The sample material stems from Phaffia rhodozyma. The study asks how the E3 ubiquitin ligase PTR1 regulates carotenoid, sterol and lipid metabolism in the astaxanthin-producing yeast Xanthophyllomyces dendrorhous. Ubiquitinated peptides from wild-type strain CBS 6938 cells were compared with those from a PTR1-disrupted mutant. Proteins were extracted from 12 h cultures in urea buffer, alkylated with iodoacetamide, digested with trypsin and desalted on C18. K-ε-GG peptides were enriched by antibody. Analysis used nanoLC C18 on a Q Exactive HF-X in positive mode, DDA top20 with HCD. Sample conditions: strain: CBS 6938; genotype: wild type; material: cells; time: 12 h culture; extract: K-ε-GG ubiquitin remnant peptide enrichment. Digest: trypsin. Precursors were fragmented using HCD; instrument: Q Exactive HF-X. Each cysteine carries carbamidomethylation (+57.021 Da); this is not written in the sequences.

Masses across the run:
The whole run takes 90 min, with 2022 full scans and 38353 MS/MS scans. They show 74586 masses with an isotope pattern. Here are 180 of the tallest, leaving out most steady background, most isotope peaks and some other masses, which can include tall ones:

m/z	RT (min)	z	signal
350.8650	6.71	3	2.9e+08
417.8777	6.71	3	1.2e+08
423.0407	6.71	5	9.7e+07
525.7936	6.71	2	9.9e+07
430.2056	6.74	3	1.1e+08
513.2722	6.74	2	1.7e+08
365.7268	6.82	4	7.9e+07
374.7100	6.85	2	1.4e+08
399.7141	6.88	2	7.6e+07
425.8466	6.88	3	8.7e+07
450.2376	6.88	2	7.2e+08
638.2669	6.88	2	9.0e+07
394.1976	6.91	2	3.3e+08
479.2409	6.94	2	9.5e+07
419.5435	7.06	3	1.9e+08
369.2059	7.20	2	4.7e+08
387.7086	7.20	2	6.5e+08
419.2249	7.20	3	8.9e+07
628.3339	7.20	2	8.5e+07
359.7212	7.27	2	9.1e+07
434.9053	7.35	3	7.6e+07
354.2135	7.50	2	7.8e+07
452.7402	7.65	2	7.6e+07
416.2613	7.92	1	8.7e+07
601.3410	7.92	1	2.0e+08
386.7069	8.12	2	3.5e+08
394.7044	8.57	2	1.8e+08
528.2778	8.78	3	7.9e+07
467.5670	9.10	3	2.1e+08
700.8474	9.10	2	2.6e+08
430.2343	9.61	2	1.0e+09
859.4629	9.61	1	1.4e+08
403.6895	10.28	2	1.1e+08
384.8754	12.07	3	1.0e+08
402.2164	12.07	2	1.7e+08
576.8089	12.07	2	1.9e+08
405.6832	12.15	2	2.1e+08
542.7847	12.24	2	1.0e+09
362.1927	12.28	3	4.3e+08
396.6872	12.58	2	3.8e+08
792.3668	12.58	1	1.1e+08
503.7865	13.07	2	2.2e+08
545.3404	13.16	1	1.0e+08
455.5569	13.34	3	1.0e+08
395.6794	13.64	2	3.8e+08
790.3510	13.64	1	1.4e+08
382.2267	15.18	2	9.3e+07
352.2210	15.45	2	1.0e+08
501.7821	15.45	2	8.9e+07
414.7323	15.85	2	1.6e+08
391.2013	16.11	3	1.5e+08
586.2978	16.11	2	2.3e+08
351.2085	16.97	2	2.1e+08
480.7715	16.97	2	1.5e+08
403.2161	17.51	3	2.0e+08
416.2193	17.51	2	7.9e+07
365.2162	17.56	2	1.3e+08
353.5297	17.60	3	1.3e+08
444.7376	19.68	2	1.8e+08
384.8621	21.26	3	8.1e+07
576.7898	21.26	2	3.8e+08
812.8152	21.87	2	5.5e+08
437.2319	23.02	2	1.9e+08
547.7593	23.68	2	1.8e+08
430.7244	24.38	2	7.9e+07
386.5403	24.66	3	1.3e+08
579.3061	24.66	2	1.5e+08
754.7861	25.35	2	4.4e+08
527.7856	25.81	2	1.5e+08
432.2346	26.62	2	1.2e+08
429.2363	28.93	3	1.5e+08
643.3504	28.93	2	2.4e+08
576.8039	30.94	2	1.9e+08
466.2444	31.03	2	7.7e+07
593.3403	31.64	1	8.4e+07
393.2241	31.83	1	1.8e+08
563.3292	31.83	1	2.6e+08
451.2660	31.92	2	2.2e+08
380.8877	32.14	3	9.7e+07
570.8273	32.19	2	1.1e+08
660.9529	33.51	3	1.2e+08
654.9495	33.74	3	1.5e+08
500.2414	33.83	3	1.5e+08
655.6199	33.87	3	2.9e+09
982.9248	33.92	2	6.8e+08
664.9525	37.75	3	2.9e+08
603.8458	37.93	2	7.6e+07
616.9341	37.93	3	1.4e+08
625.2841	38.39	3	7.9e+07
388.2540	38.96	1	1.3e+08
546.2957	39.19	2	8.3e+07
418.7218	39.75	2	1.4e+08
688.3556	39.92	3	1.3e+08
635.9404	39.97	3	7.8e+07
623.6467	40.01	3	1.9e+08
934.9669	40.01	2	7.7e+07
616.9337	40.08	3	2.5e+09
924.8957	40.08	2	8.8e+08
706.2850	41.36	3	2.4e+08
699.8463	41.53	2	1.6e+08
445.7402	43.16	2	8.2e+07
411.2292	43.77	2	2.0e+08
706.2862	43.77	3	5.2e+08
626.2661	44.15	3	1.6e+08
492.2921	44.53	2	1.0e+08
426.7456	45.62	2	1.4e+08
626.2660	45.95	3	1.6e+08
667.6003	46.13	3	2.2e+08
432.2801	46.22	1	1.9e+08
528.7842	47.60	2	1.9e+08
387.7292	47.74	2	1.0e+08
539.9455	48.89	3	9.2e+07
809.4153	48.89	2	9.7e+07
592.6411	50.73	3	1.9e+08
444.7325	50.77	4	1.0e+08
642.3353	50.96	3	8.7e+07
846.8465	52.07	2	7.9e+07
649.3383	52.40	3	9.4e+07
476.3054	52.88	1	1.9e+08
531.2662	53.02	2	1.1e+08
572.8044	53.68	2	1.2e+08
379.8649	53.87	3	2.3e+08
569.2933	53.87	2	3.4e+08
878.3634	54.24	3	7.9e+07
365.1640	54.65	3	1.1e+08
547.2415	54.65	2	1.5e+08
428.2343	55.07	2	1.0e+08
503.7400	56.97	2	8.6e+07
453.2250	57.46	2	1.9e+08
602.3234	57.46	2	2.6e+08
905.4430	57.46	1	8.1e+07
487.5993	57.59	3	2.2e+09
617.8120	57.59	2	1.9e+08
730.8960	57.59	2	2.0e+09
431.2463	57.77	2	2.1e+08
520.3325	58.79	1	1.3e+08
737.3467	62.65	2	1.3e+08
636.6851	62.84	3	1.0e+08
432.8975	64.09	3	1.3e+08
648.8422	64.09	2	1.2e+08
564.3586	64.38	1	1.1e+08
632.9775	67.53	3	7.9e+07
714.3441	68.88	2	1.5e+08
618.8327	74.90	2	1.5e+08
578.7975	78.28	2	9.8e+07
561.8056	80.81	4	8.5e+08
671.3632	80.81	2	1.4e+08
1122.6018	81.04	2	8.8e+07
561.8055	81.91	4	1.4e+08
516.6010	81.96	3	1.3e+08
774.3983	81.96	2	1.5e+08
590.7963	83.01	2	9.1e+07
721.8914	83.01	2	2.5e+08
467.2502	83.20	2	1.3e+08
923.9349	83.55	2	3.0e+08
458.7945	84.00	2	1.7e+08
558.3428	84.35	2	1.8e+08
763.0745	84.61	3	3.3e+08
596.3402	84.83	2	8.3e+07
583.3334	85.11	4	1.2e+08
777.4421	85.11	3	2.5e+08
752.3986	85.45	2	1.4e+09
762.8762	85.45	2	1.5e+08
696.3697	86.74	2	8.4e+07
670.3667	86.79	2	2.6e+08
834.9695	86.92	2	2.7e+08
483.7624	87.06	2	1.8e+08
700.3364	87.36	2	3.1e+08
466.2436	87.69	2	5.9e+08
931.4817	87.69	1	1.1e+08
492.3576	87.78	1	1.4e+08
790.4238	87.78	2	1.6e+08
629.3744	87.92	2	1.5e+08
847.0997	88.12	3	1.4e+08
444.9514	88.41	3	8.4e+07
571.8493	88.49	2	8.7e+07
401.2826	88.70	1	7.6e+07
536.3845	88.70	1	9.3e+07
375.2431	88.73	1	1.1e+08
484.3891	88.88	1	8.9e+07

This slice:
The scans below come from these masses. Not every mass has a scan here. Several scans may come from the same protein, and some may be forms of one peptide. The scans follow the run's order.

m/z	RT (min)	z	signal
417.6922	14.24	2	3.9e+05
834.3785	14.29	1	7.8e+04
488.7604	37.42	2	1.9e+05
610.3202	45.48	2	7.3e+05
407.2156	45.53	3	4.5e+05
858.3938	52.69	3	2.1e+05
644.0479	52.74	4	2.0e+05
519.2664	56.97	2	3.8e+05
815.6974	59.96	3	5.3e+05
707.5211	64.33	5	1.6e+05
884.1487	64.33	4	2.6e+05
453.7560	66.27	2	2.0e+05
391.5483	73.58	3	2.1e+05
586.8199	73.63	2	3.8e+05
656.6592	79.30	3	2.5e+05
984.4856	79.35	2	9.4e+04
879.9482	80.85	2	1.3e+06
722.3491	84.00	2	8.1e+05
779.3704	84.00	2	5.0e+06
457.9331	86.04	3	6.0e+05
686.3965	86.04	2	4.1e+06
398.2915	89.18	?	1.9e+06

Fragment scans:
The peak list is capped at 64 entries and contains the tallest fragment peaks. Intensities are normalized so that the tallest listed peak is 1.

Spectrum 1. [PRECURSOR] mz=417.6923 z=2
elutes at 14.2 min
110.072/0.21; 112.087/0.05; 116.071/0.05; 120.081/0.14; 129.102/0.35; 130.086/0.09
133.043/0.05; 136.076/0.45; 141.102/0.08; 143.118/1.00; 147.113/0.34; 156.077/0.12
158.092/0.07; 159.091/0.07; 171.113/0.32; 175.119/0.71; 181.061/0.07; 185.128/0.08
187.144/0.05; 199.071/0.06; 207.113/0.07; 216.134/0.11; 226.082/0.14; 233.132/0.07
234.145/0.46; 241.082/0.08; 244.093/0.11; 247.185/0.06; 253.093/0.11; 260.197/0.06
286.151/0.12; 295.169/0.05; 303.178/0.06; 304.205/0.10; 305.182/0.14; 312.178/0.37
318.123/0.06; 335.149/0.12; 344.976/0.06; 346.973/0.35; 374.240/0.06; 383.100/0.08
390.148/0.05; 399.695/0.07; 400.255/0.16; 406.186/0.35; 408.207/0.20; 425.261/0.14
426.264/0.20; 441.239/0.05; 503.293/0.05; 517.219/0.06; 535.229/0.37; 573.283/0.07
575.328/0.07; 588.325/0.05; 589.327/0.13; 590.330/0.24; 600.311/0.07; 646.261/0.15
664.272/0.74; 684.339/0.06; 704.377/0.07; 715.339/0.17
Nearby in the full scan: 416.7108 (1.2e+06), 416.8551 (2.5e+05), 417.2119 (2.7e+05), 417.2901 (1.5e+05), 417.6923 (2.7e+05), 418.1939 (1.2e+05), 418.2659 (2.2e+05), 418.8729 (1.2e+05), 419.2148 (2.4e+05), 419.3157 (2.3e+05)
Peak annotations: 175.12 y1, 335.15 y2, 406.19 y3, 535.23 y4, 664.27 y5, 171.11 b2, 158.09 y1-NH3, 318.12 y2-NH3, 517.22 y4-H2O, 646.26 y5-H2O, 143.12 a2, 112.09 imm. R-NH3, 133.04 imm. C(cam)
Peptide matches:
- GLEEACR: 0.99
Source protein: UDP-glucose 4-epimerase (A0A0F7SJH6, Phaffia rhodozyma)

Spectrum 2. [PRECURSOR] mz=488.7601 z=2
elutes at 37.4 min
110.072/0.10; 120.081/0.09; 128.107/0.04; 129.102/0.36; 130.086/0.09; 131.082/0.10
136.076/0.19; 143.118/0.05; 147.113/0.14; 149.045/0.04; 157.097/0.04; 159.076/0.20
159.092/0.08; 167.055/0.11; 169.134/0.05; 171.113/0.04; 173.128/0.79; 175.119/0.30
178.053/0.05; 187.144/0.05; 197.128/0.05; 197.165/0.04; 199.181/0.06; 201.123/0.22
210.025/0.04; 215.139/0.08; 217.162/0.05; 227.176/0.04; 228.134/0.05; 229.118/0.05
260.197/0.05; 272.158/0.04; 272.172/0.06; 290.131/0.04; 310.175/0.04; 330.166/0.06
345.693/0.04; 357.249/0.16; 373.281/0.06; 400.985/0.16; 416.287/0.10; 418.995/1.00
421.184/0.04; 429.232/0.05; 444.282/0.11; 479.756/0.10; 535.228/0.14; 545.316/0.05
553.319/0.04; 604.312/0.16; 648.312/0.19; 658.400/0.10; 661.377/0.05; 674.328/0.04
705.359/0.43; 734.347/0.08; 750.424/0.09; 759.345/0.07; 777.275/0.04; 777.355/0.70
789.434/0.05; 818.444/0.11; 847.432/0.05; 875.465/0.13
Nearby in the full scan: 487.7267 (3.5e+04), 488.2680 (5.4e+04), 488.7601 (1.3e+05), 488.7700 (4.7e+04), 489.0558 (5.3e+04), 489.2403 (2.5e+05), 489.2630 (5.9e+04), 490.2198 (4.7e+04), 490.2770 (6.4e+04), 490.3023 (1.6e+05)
Peak annotations: 147.11 y1, 260.20 y2, 357.25 y3, 444.28 y4, 604.31 y5, 705.36 y6, 818.44 y7, 875.47 y8, 159.08 b2, 272.16 b3, 129.10 y1-H2O, 130.09 y1-NH3, 429.23 y8-H2O^2, 131.08 a2, 479.76 prec-H2O^2
Peptide matches:
- TGLTCSPLK: 0.99
Source protein: 1-alkyl-2-acetylglycerophosphocholine esterase (A0A0F7SV25, Phaffia rhodozyma)

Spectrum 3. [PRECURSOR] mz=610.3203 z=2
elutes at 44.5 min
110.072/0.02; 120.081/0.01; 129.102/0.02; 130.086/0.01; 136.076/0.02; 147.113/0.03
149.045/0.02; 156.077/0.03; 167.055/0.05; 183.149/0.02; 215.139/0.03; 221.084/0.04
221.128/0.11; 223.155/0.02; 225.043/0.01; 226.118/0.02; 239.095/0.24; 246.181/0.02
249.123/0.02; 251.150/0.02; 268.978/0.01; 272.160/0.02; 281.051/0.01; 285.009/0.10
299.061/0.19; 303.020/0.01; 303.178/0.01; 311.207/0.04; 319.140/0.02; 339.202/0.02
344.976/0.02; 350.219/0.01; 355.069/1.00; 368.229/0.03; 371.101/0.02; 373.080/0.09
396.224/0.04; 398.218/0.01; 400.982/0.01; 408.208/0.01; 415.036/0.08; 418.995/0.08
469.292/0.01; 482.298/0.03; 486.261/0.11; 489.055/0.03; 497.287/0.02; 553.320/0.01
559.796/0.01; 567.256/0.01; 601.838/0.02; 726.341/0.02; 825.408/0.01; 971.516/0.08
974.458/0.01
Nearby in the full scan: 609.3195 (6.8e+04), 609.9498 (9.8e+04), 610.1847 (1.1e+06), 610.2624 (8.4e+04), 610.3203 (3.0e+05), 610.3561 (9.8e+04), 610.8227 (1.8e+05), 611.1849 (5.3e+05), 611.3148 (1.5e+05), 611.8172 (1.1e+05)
Peak annotations: 147.11 y1, 246.18 y2, 971.52 y8, 486.26 y8^2, 559.80 y9^2, 249.12 b2, 974.46 b8, 129.10 y1-H2O, 130.09 y1-NH3, 221.13 a2, 120.08 imm. F
Peptide matches:
- TFPLDRDEVK: 0.90
Source protein: RuvB-like helicase (A0A0F7STM3, Phaffia rhodozyma)

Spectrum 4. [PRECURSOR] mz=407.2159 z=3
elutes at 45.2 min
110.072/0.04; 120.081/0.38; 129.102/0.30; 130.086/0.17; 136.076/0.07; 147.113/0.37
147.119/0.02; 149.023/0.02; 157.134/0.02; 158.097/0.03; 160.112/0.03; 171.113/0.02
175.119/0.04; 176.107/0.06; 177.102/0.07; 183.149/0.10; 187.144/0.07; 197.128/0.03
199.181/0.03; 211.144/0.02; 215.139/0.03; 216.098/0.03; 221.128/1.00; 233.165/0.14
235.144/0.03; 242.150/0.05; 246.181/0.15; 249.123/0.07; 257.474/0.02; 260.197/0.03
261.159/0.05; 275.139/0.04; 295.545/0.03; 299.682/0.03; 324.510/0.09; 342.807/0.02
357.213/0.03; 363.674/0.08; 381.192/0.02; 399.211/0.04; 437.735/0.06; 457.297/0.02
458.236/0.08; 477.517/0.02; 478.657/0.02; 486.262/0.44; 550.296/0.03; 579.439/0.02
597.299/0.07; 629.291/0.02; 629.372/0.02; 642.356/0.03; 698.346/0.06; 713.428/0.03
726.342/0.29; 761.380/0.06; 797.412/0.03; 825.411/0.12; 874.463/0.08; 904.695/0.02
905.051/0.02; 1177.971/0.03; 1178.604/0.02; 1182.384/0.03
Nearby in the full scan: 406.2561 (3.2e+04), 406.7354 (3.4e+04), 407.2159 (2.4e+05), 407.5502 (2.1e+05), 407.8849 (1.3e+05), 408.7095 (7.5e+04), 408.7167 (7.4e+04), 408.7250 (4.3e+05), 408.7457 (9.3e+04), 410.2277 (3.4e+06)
The same neutral mass as scan 3, in a different charge state. Shared peaks include scan 3's b2, y1, y2 and y8^2.
Peak annotations: 147.11 y1, 246.18 y2, 761.38 y6, 381.19 y6^2, 874.46 y7, 437.74 y7^2, 486.26 y8^2, 324.51 y8^3, 249.12 b2, 129.10 y1-H2O, 130.09 y1-NH3, 357.21 y3-H2O, 221.13 a2, 183.15 int. PL-CO, 211.14 int. PL, 597.30 int. PLDRD, 726.34 int. PLDRDE, 120.08 imm. F
Peptide matches:
- TFPLDRDEVK: 0.99
Source protein: RuvB-like helicase (A0A0F7STM3, Phaffia rhodozyma)

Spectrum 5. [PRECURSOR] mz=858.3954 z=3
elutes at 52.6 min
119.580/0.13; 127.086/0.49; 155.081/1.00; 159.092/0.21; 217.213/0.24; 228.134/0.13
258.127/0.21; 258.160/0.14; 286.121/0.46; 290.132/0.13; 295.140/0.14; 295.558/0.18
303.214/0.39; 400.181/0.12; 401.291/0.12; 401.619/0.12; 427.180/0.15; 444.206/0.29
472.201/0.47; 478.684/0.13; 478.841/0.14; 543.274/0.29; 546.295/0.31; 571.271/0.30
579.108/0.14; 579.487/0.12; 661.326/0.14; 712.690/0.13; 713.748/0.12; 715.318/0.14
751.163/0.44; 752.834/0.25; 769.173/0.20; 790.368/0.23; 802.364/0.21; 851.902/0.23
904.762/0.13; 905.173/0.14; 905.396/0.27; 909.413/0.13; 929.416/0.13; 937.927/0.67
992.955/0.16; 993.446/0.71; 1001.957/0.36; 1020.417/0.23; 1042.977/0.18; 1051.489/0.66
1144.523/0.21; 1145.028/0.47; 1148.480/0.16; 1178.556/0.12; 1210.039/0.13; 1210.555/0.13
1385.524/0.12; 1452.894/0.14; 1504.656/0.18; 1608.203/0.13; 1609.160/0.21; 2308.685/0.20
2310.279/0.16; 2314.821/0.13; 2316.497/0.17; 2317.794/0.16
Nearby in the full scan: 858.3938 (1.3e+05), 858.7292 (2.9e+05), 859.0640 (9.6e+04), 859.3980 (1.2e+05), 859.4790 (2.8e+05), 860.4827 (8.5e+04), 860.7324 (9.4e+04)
Peak annotations: 303.21 y2, 546.30 y4, 661.33 y5, 790.37 y6, 905.40 y7, 1020.42 y8, 1148.48 y9, 1504.66 y11, 752.83 y11^2, 802.36 y12^2, 851.90 y13^2, 909.41 y14^2, 937.93 y15^2, 1001.96 y16^2, 1051.49 y17^2, 1144.52 y18^2, 1210.04 y19^2, 155.08 b2, 286.12 b3, 472.20 b4, 571.27 b5, 929.42 y15-NH3^2, 992.96 y16-H2O^2, 993.45 y16-NH3^2, 1042.98 y17-NH3^2, 127.09 a2, 258.13 a3, 444.21 a4, 543.27 a5, 228.13 int. VQ, 400.18 int. VQGD, 159.09 imm. W, 1145.03 y18^2+i
Peptide matches:
- GPMWVQGDVVNK(gg)QDDEDQDRK: 0.99
Source protein: 1-alkyl-2-acetylglycerophosphocholine esterase (A0A0F7SV25, Phaffia rhodozyma)

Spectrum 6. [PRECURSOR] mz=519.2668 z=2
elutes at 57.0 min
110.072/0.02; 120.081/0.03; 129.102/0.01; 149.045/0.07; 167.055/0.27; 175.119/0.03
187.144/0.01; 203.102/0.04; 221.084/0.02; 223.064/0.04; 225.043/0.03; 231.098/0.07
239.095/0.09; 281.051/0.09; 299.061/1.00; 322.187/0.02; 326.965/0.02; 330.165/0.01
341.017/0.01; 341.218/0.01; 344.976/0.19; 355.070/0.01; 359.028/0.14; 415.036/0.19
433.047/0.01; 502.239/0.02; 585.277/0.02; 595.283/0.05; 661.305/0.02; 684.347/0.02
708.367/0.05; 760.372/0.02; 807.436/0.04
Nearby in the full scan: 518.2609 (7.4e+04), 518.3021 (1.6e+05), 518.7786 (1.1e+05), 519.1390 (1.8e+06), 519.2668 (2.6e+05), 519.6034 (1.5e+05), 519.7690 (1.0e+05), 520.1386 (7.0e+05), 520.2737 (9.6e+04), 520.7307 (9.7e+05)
Peak annotations: 175.12 y1, 322.19 y2, 595.28 y5, 708.37 y6, 807.44 y7, 231.10 b2, 330.17 b3, 203.10 a2, 120.08 imm. F
Peptide matches:
- TEVLGESFR: 0.90
Source protein: RuvB-like helicase (A0A0F7STM3, Phaffia rhodozyma)

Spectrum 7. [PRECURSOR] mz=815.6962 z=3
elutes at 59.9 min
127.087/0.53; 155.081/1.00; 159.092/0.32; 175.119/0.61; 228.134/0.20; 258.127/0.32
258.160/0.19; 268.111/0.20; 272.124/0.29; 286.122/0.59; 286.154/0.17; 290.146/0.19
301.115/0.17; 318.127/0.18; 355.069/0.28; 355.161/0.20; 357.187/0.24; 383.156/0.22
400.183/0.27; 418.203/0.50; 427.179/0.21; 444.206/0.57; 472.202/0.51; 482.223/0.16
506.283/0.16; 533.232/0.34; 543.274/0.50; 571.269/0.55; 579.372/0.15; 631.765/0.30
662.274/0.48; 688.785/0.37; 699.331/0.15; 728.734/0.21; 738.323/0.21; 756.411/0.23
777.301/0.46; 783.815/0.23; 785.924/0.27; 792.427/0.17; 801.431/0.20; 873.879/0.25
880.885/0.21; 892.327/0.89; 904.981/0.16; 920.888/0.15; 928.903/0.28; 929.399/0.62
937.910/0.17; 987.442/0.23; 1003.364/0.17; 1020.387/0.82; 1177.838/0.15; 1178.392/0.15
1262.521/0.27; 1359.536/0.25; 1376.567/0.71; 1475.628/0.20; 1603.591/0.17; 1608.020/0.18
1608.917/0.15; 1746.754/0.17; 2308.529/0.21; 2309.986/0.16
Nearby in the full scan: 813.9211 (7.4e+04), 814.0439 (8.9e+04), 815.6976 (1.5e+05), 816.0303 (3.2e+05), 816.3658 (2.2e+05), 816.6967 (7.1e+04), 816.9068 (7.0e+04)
Against scan 5, the neutral mass is about 128.10 Da lighter. Recurring here: that scan's b2, b3, b4 and b5. Moved by the same mass: that scan's y2 to 175.12 (y1 here), y4 to 418.20 (y3 here), y5 to 533.23 (y4 here), y6 to 662.27 (y5 here), y7 to 777.30 (y6 here).
Peak annotations: 175.12 y1, 290.15 y2, 418.20 y3, 533.23 y4, 662.27 y5, 777.30 y6, 892.33 y7, 1020.39 y8, 1262.52 y9, 631.77 y9^2, 1376.57 y10, 688.79 y10^2, 1475.63 y11, 738.32 y11^2, 1746.75 y14, 873.88 y14^2, 937.91 y15^2, 987.44 y16^2, 155.08 b2, 286.12 b3, 472.20 b4, 571.27 b5, 699.33 b6, 1003.36 y8-NH3, 1359.54 y10-NH3, 928.90 y15-H2O^2, 929.40 y15-NH3^2, 268.11 b3-H2O, 127.09 a2, 258.13 a3, 444.21 a4, 543.27 a5, 228.13 int. VQ, 258.16 int. WV-CO, 272.12 int. GDV, 286.15 int. WV, 301.12 int. QGD, 318.13 int. MW, 357.19 int. NK(gg), 400.18 int. VQGD, 159.09 imm. W
Peptide matches:
- GPMWVQGDVVNK(gg)QDDEDQDR: 0.99
Source protein: 1-alkyl-2-acetylglycerophosphocholine esterase (A0A0F7SV25, Phaffia rhodozyma)

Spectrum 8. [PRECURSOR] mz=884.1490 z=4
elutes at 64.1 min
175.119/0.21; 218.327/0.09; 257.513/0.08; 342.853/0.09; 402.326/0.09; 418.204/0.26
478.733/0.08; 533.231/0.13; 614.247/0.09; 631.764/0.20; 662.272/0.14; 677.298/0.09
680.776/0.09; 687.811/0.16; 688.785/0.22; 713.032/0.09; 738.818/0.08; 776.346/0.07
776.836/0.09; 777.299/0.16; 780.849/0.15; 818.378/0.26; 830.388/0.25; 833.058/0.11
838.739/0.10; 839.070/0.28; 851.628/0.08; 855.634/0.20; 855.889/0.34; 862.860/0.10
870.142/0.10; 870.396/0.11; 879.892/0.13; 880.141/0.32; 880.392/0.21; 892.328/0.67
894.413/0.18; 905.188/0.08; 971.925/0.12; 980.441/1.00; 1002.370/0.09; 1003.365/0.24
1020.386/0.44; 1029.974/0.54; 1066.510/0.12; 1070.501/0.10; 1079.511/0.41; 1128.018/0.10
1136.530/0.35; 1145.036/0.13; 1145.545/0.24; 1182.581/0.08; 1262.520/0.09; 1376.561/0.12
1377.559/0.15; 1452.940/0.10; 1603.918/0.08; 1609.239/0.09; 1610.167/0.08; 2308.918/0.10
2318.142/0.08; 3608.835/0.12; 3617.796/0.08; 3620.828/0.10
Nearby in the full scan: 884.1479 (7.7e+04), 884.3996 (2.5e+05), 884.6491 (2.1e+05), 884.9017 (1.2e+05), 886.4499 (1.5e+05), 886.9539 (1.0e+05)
Against scan 7, this peptide measures about 1088.50 Da heavier. Recurring here: that scan's y5, y6, y7, y8, y9, y9^2, y10 and y10^2.
Peak annotations: 175.12 y1, 418.20 y3, 533.23 y4, 662.27 y5, 777.30 y6, 892.33 y7, 1020.39 y8, 1262.52 y9, 631.76 y9^2, 1376.56 y10, 688.79 y10^2, 818.38 b7, 687.81 b12^2, 780.85 b13^2, 830.39 b14^2, 894.41 b15^2, 980.44 b17^2, 1029.97 b18^2, 1079.51 b19^2, 1136.53 b20^2, 838.74 b21^3, 1002.37 y8-H2O, 1003.37 y8-NH3, 971.93 b17-NH3^2, 1070.50 b19-H2O^2, 1128.02 b20-NH3^2, 879.89 prec-NH3^4, 839.07 b21^3+i, 880.14 prec-NH3^4+i, 880.39 prec-NH3^4+2i, 1377.56 y10+i
Peptide matches:
- QSRPFSDDRGPMWVQGDVVNK(gg)QDDEDQDR: 0.99
Source protein: 1-alkyl-2-acetylglycerophosphocholine esterase (A0A0F7SV25, Phaffia rhodozyma)

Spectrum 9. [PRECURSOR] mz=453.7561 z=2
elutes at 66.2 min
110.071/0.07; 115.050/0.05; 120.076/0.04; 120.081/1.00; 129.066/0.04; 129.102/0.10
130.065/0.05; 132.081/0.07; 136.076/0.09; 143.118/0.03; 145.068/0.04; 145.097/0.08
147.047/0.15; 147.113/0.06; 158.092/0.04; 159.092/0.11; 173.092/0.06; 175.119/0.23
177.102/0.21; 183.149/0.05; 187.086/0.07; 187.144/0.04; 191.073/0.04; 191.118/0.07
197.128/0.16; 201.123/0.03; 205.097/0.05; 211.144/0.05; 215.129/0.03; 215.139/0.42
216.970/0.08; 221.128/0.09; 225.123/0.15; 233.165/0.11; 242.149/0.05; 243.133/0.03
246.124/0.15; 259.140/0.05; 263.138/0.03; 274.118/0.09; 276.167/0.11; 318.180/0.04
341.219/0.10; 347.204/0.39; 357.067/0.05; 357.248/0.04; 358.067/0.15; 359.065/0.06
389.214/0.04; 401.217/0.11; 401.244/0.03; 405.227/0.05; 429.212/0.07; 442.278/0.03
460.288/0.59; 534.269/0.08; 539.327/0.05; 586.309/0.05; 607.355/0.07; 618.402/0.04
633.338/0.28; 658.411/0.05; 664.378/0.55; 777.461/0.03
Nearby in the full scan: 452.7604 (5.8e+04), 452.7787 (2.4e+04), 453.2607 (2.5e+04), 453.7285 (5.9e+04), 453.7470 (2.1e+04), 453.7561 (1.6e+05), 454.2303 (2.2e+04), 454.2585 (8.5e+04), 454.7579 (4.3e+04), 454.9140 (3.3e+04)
Peak annotations: 175.12 y1, 276.17 y2, 347.20 y3, 460.29 y4, 607.36 y5, 664.38 y6, 777.46 y7, 243.13 b2, 158.09 y1-NH3, 259.14 y2-NH3, 442.28 y4-H2O, 225.12 b2-H2O, 429.21 b4-H2O, 215.14 a2, 145.10 int. AT-CO, 173.09 int. AT, 177.10 int. GF-CO, 205.10 int. GF, 318.18 int. LGF, 120.08 imm. F
Peptide matches:
- ELGFLATR: 0.99
Source protein: UDP-glucose 4-epimerase (A0A0F7SJH6, Phaffia rhodozyma)

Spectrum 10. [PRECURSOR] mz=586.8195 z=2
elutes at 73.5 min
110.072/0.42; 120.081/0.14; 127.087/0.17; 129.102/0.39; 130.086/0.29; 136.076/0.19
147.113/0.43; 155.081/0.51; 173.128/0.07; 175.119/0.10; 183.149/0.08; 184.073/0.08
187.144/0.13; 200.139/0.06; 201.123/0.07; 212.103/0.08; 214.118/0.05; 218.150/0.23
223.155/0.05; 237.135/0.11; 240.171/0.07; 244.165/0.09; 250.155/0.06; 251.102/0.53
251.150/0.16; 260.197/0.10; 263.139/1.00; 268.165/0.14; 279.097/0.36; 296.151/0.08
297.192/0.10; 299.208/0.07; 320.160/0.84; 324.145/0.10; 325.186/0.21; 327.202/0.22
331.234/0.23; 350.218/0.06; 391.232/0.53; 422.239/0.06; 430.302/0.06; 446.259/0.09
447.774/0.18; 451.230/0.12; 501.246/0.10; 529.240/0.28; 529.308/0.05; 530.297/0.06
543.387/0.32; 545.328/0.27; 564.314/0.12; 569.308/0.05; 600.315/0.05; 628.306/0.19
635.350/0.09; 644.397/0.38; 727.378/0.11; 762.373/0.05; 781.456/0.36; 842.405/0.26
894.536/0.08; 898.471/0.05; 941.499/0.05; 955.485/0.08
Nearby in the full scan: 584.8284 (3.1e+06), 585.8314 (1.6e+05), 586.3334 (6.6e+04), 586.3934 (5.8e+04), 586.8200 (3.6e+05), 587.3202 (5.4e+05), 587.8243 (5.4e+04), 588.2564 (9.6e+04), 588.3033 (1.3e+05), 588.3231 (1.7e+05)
Peak annotations: 147.11 y1, 218.15 y2, 331.23 y3, 446.26 y4, 545.33 y5, 644.40 y6, 781.46 y7, 391.23 y7^2, 894.54 y8, 447.77 y8^2, 529.31 y9^2, 279.10 b2, 529.24 b4, 628.31 b5, 727.38 b6, 842.41 b7, 955.49 b8, 129.10 y1-H2O, 130.09 y1-NH3, 200.14 y2-H2O, 201.12 y2-NH3, 251.10 a2, 501.25 a4, 600.32 a5, 223.16 int. LH-CO, 237.14 int. HV, 251.15 int. LH, 350.22 int. LHV, 451.23 int. HVVD, 110.07 imm. H, 136.08 imm. Y
Peptide matches:
- DYLHVVDLAK: 0.99
Source protein: UDP-glucose 4-epimerase (A0A0F7SJH6, Phaffia rhodozyma)

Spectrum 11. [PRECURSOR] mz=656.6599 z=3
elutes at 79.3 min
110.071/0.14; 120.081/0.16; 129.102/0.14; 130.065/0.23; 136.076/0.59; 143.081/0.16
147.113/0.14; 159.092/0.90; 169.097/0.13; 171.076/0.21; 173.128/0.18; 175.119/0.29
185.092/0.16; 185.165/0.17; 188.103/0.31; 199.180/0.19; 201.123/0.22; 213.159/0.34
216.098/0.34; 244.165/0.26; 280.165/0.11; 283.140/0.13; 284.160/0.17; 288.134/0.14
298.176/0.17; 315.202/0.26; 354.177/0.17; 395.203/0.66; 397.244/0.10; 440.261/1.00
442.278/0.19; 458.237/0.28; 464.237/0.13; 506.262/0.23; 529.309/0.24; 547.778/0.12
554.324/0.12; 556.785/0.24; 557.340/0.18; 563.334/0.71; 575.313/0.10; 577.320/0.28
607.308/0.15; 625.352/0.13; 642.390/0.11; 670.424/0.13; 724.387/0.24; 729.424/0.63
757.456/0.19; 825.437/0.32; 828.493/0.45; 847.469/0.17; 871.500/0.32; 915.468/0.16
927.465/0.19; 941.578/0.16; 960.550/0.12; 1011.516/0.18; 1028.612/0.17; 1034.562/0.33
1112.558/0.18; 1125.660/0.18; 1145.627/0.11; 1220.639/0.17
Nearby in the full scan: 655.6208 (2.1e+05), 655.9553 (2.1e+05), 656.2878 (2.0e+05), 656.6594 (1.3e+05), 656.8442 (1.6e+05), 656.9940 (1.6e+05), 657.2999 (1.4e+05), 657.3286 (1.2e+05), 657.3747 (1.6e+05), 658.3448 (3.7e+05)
Peak annotations: 147.11 y1, 244.17 y2, 315.20 y3, 557.34 y4, 670.42 y5, 757.46 y6, 871.50 y7, 1034.56 y8, 1220.64 y9, 927.47 y15^2, 216.10 b2, 129.10 y1-H2O, 298.18 y3-NH3, 188.10 a2, 136.08 imm. Y, 159.09 imm. W
Peptide matches:
- NTGTSTWWYNSLK(gg)APK: 0.99
Source protein: Peripheral-type benzodiazepine receptor and related proteins (A0A0F7STX6, Phaffia rhodozyma)
Likely also present: TSPSLVSLSGPLR, charge 2, m/z 657.38; its peaks: 175.12 y1, 442.28 y4, 529.31 y5, 642.39 y6, 729.42 y7, 828.49 y8, 941.58 y9, 1028.61 y10, 1125.66 y11

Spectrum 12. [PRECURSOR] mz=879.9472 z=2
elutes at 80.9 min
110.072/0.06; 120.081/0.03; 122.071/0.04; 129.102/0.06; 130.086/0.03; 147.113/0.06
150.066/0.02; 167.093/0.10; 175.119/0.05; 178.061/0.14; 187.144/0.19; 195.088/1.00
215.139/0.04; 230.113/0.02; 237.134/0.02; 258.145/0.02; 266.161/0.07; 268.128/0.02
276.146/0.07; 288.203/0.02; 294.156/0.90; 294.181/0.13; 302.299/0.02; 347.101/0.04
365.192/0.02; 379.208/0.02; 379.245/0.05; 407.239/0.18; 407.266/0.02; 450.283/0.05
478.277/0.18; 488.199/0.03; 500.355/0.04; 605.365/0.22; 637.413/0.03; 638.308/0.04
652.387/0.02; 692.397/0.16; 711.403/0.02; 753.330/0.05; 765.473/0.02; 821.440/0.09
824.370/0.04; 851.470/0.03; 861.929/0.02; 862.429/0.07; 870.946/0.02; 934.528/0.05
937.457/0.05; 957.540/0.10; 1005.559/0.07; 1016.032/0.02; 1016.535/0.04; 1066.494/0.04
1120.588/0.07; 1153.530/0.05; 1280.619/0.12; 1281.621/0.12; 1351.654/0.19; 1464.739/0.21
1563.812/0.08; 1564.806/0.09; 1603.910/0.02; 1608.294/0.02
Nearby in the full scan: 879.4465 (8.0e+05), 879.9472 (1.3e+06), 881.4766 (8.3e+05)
Peak annotations: 147.11 y1, 294.18 y2, 407.27 y3, 605.37 y5, 692.40 y6, 821.44 y7, 934.53 y8, 1005.56 y9, 1120.59 y10, 1280.62 y11, 1563.81 y14, 195.09 b2, 294.16 b3, 407.24 b4, 478.28 b5, 638.31 b6, 753.33 b7, 824.37 b8, 937.46 b9, 1066.49 b10, 1153.53 b11, 129.10 y1-H2O, 130.09 y1-NH3, 276.15 b3-H2O, 167.09 a2, 266.16 a3, 379.25 a4, 450.28 a5, 187.14 int. TL-CO, 215.14 int. TL, 237.13 int. HV, 347.10 int. ACD, 110.07 imm. H, 120.08 imm. F, 1281.62 y11+i, 1564.81 y14+i
Peptide matches:
- GHVLACDALESPTLFK isolated at M+1: 0.99
Source protein: UDP-glucose 4-epimerase (A0A0F7SJH6, Phaffia rhodozyma)

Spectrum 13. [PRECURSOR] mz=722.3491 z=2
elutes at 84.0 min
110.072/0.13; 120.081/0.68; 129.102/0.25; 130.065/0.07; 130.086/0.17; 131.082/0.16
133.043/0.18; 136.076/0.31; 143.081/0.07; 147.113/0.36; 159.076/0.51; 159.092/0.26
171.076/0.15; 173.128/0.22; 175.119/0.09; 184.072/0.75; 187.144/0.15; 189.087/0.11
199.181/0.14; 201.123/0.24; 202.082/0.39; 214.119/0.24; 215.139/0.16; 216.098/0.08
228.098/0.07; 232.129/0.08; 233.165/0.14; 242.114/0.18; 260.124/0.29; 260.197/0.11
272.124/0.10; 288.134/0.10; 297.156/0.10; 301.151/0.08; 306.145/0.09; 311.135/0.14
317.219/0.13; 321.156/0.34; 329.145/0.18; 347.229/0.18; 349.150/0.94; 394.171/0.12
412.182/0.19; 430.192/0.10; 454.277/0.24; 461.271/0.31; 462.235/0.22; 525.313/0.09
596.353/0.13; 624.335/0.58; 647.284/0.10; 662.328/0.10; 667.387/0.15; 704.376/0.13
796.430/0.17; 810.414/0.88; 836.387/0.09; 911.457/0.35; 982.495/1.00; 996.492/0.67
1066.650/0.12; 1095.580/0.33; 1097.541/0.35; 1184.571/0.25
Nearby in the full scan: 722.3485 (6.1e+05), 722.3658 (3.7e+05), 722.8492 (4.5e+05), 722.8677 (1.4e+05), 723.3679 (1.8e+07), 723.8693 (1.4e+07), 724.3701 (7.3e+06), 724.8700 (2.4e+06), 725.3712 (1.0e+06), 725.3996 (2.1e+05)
Peak annotations: 147.11 y1, 260.20 y2, 347.23 y3, 461.27 y4, 624.34 y5, 810.41 y6, 996.49 y7, 1097.54 y8, 1184.57 y9, 159.08 b2, 260.12 b3, 129.10 y1-H2O, 130.09 y1-NH3, 242.11 b3-H2O, 329.15 b4-H2O, 430.19 b5-H2O, 131.08 a2, 232.13 a3, 136.08 imm. Y, 159.09 imm. W
Peptide matches:
- TGTSTWWYNSLK: 0.99
Source protein: Peripheral-type benzodiazepine receptor and related proteins (A0A0F7STX6, Phaffia rhodozyma)

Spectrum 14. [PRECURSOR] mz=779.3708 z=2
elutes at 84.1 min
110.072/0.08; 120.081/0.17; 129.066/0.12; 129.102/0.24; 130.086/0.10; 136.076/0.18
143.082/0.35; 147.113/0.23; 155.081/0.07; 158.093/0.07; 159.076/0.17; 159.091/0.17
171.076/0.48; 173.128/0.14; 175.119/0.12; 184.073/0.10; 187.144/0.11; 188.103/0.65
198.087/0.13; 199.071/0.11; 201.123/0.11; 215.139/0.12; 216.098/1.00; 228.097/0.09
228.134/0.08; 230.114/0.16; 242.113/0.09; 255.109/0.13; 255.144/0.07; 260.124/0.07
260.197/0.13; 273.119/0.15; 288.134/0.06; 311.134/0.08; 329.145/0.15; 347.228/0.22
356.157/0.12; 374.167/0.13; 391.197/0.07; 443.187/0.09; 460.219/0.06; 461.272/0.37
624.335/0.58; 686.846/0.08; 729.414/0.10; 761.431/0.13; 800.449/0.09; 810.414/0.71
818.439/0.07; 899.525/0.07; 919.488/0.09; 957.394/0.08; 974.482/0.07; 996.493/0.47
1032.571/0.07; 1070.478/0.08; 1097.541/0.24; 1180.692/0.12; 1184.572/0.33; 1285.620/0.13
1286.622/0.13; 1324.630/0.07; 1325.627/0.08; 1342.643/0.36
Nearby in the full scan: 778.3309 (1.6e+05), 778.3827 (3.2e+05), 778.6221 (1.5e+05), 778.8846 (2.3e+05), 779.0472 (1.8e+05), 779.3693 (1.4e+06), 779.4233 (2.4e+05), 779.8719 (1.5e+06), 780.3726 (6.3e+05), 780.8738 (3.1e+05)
Against scan 13, this peptide measures about 114.04 Da heavier. The two peak together, so the shorter may have broken off the longer in the ion source. The peaks in common include scan 13's y2, y3, y4, y5, y6, y7, y8 and y9. Moved by the same mass: scan 13's b2 to 273.12 (b3 here), b3 to 374.17 (b4 here).
Peak annotations: 147.11 y1, 260.20 y2, 347.23 y3, 461.27 y4, 624.34 y5, 810.41 y6, 996.49 y7, 1097.54 y8, 1184.57 y9, 1285.62 y10, 1342.64 y11, 216.10 b2, 273.12 b3, 374.17 b4, 129.10 y1-H2O, 130.09 y1-NH3, 1324.63 y11-H2O, 1325.63 y11-NH3, 198.09 b2-H2O, 199.07 b2-NH3, 255.11 b3-H2O, 356.16 b4-H2O, 443.19 b5-H2O, 188.10 a2, 159.08 int. TG, 173.13 int. SL-CO, 201.12 int. SL, 242.11 int. TGT-H2O, 260.12 int. TGT, 288.13 int. TW, 136.08 imm. Y, 159.09 imm. W, 1286.62 y10+i
Peptide matches:
- NTGTSTWWYNSLK: 0.99
Source protein: Peripheral-type benzodiazepine receptor and related proteins (A0A0F7STX6, Phaffia rhodozyma)

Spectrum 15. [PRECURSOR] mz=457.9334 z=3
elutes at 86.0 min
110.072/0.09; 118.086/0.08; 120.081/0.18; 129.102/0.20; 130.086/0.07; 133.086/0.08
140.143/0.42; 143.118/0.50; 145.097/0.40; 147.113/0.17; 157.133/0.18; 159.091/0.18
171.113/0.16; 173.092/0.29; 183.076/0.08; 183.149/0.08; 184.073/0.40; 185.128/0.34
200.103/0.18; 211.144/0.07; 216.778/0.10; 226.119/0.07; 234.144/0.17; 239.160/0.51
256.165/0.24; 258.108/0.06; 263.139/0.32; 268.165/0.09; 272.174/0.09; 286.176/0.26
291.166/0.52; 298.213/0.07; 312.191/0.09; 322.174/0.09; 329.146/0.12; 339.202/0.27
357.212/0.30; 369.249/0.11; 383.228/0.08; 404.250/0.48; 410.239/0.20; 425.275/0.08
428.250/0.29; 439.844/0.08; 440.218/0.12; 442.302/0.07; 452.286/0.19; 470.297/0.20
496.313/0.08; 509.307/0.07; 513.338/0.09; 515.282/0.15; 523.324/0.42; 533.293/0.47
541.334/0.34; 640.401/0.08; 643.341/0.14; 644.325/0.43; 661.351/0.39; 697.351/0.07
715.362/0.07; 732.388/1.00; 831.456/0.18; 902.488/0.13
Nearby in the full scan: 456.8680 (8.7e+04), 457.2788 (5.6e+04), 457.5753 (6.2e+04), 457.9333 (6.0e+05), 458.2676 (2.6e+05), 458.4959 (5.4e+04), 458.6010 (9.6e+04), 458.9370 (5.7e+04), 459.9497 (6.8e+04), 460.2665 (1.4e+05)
Peak annotations: 147.11 y1, 234.14 y2, 291.17 y3, 404.25 y4, 533.29 y5, 661.35 y6, 732.39 y7, 831.46 y8, 902.49 y9, 173.09 b2, 286.18 b3, 357.21 b4, 470.30 b5, 541.33 b6, 640.40 b7, 129.10 y1-H2O, 130.09 y1-NH3, 515.28 y5-H2O, 643.34 y6-H2O, 644.33 y6-NH3, 322.17 y6-H2O^2, 715.36 y7-NH3, 268.17 b3-H2O, 339.20 b4-H2O, 452.29 b5-H2O, 523.32 b6-H2O, 145.10 a2, 442.30 a5, 513.34 a6, 143.12 int. AV-CO, 157.13 int. AL-CO, 171.11 int. AV, 185.13 int. AL, 200.10 int. AQ, 256.17 int. ALA, 258.11 int. QE, 298.21 int. LAL, 329.15 int. AQE, 369.25 int. ALAL
Peptide matches:
- TALALAVAQELGSK: 0.99
Source protein: RuvB-like helicase (A0A0F7STM3, Phaffia rhodozyma)

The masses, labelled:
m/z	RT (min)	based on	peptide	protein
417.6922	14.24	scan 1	GLEEACR	UDP-glucose 4-epimerase (A0A0F7SJH6)
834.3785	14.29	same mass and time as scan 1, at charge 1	GLEEACR	UDP-glucose 4-epimerase (A0A0F7SJH6)
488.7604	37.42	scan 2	TGLTCSPLK	1-alkyl-2-acetylglycerophosphocholine esterase (A0A0F7SV25)
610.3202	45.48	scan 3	TFPLDRDEVK	RuvB-like helicase (A0A0F7STM3)
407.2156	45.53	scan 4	TFPLDRDEVK	RuvB-like helicase (A0A0F7STM3)
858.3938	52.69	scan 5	GPMWVQGDVVNK(gg)QDDEDQDRK	1-alkyl-2-acetylglycerophosphocholine esterase (A0A0F7SV25)
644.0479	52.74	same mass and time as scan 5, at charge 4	GPMWVQGDVVNK(gg)QDDEDQDRK	1-alkyl-2-acetylglycerophosphocholine esterase (A0A0F7SV25)
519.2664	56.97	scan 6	TEVLGESFR	RuvB-like helicase (A0A0F7STM3)
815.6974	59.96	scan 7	GPMWVQGDVVNK(gg)QDDEDQDR	1-alkyl-2-acetylglycerophosphocholine esterase (A0A0F7SV25)
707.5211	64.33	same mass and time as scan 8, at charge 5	QSRPFSDDRGPMWVQGDVVNK(gg)QDDEDQDR	1-alkyl-2-acetylglycerophosphocholine esterase (A0A0F7SV25)
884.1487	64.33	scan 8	QSRPFSDDRGPMWVQGDVVNK(gg)QDDEDQDR	1-alkyl-2-acetylglycerophosphocholine esterase (A0A0F7SV25)
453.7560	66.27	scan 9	ELGFLATR	UDP-glucose 4-epimerase (A0A0F7SJH6)
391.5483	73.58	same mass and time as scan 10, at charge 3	DYLHVVDLAK	UDP-glucose 4-epimerase (A0A0F7SJH6)
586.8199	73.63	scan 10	DYLHVVDLAK	UDP-glucose 4-epimerase (A0A0F7SJH6)
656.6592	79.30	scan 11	NTGTSTWWYNSLK(gg)APK	Peripheral-type benzodiazepine receptor and related proteins (A0A0F7STX6)
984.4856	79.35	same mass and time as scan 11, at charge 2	NTGTSTWWYNSLK(gg)APK	Peripheral-type benzodiazepine receptor and related proteins (A0A0F7STX6)
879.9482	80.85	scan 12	GHVLACDALESPTLFK isolated at M+1	UDP-glucose 4-epimerase (A0A0F7SJH6)
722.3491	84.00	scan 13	TGTSTWWYNSLK	Peripheral-type benzodiazepine receptor and related proteins (A0A0F7STX6)
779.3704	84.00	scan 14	NTGTSTWWYNSLK	Peripheral-type benzodiazepine receptor and related proteins (A0A0F7STX6)
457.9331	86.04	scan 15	TALALAVAQELGSK	RuvB-like helicase (A0A0F7STM3)
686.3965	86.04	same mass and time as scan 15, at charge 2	TALALAVAQELGSK	RuvB-like helicase (A0A0F7STM3)
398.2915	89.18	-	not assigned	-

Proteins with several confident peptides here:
- Scans 1, 9, 10 and 12: 4 peptides of UDP-glucose 4-epimerase (A0A0F7SJH6, Phaffia rhodozyma). These scans cover residues 255-280 and 367-381 of its 397 residues.
- Scans 2, 5, 7 and 8: 4 peptides of 1-alkyl-2-acetylglycerophosphocholine esterase (A0A0F7SV25, Phaffia rhodozyma). These scans cover residues 363-371 and 402-431 of its 448 residues.
- Scans 3, 4, 6 and 15: 3 peptides of RuvB-like helicase (A0A0F7STM3, Phaffia rhodozyma). These scans cover residues 76-89, 108-116 and 370-379 of its 463 residues.
- Scans 11, 13 and 14: 3 peptides of Peripheral-type benzodiazepine receptor and related proteins (A0A0F7STX6, Phaffia rhodozyma). These scans cover residues 43-58 of its 196 residues.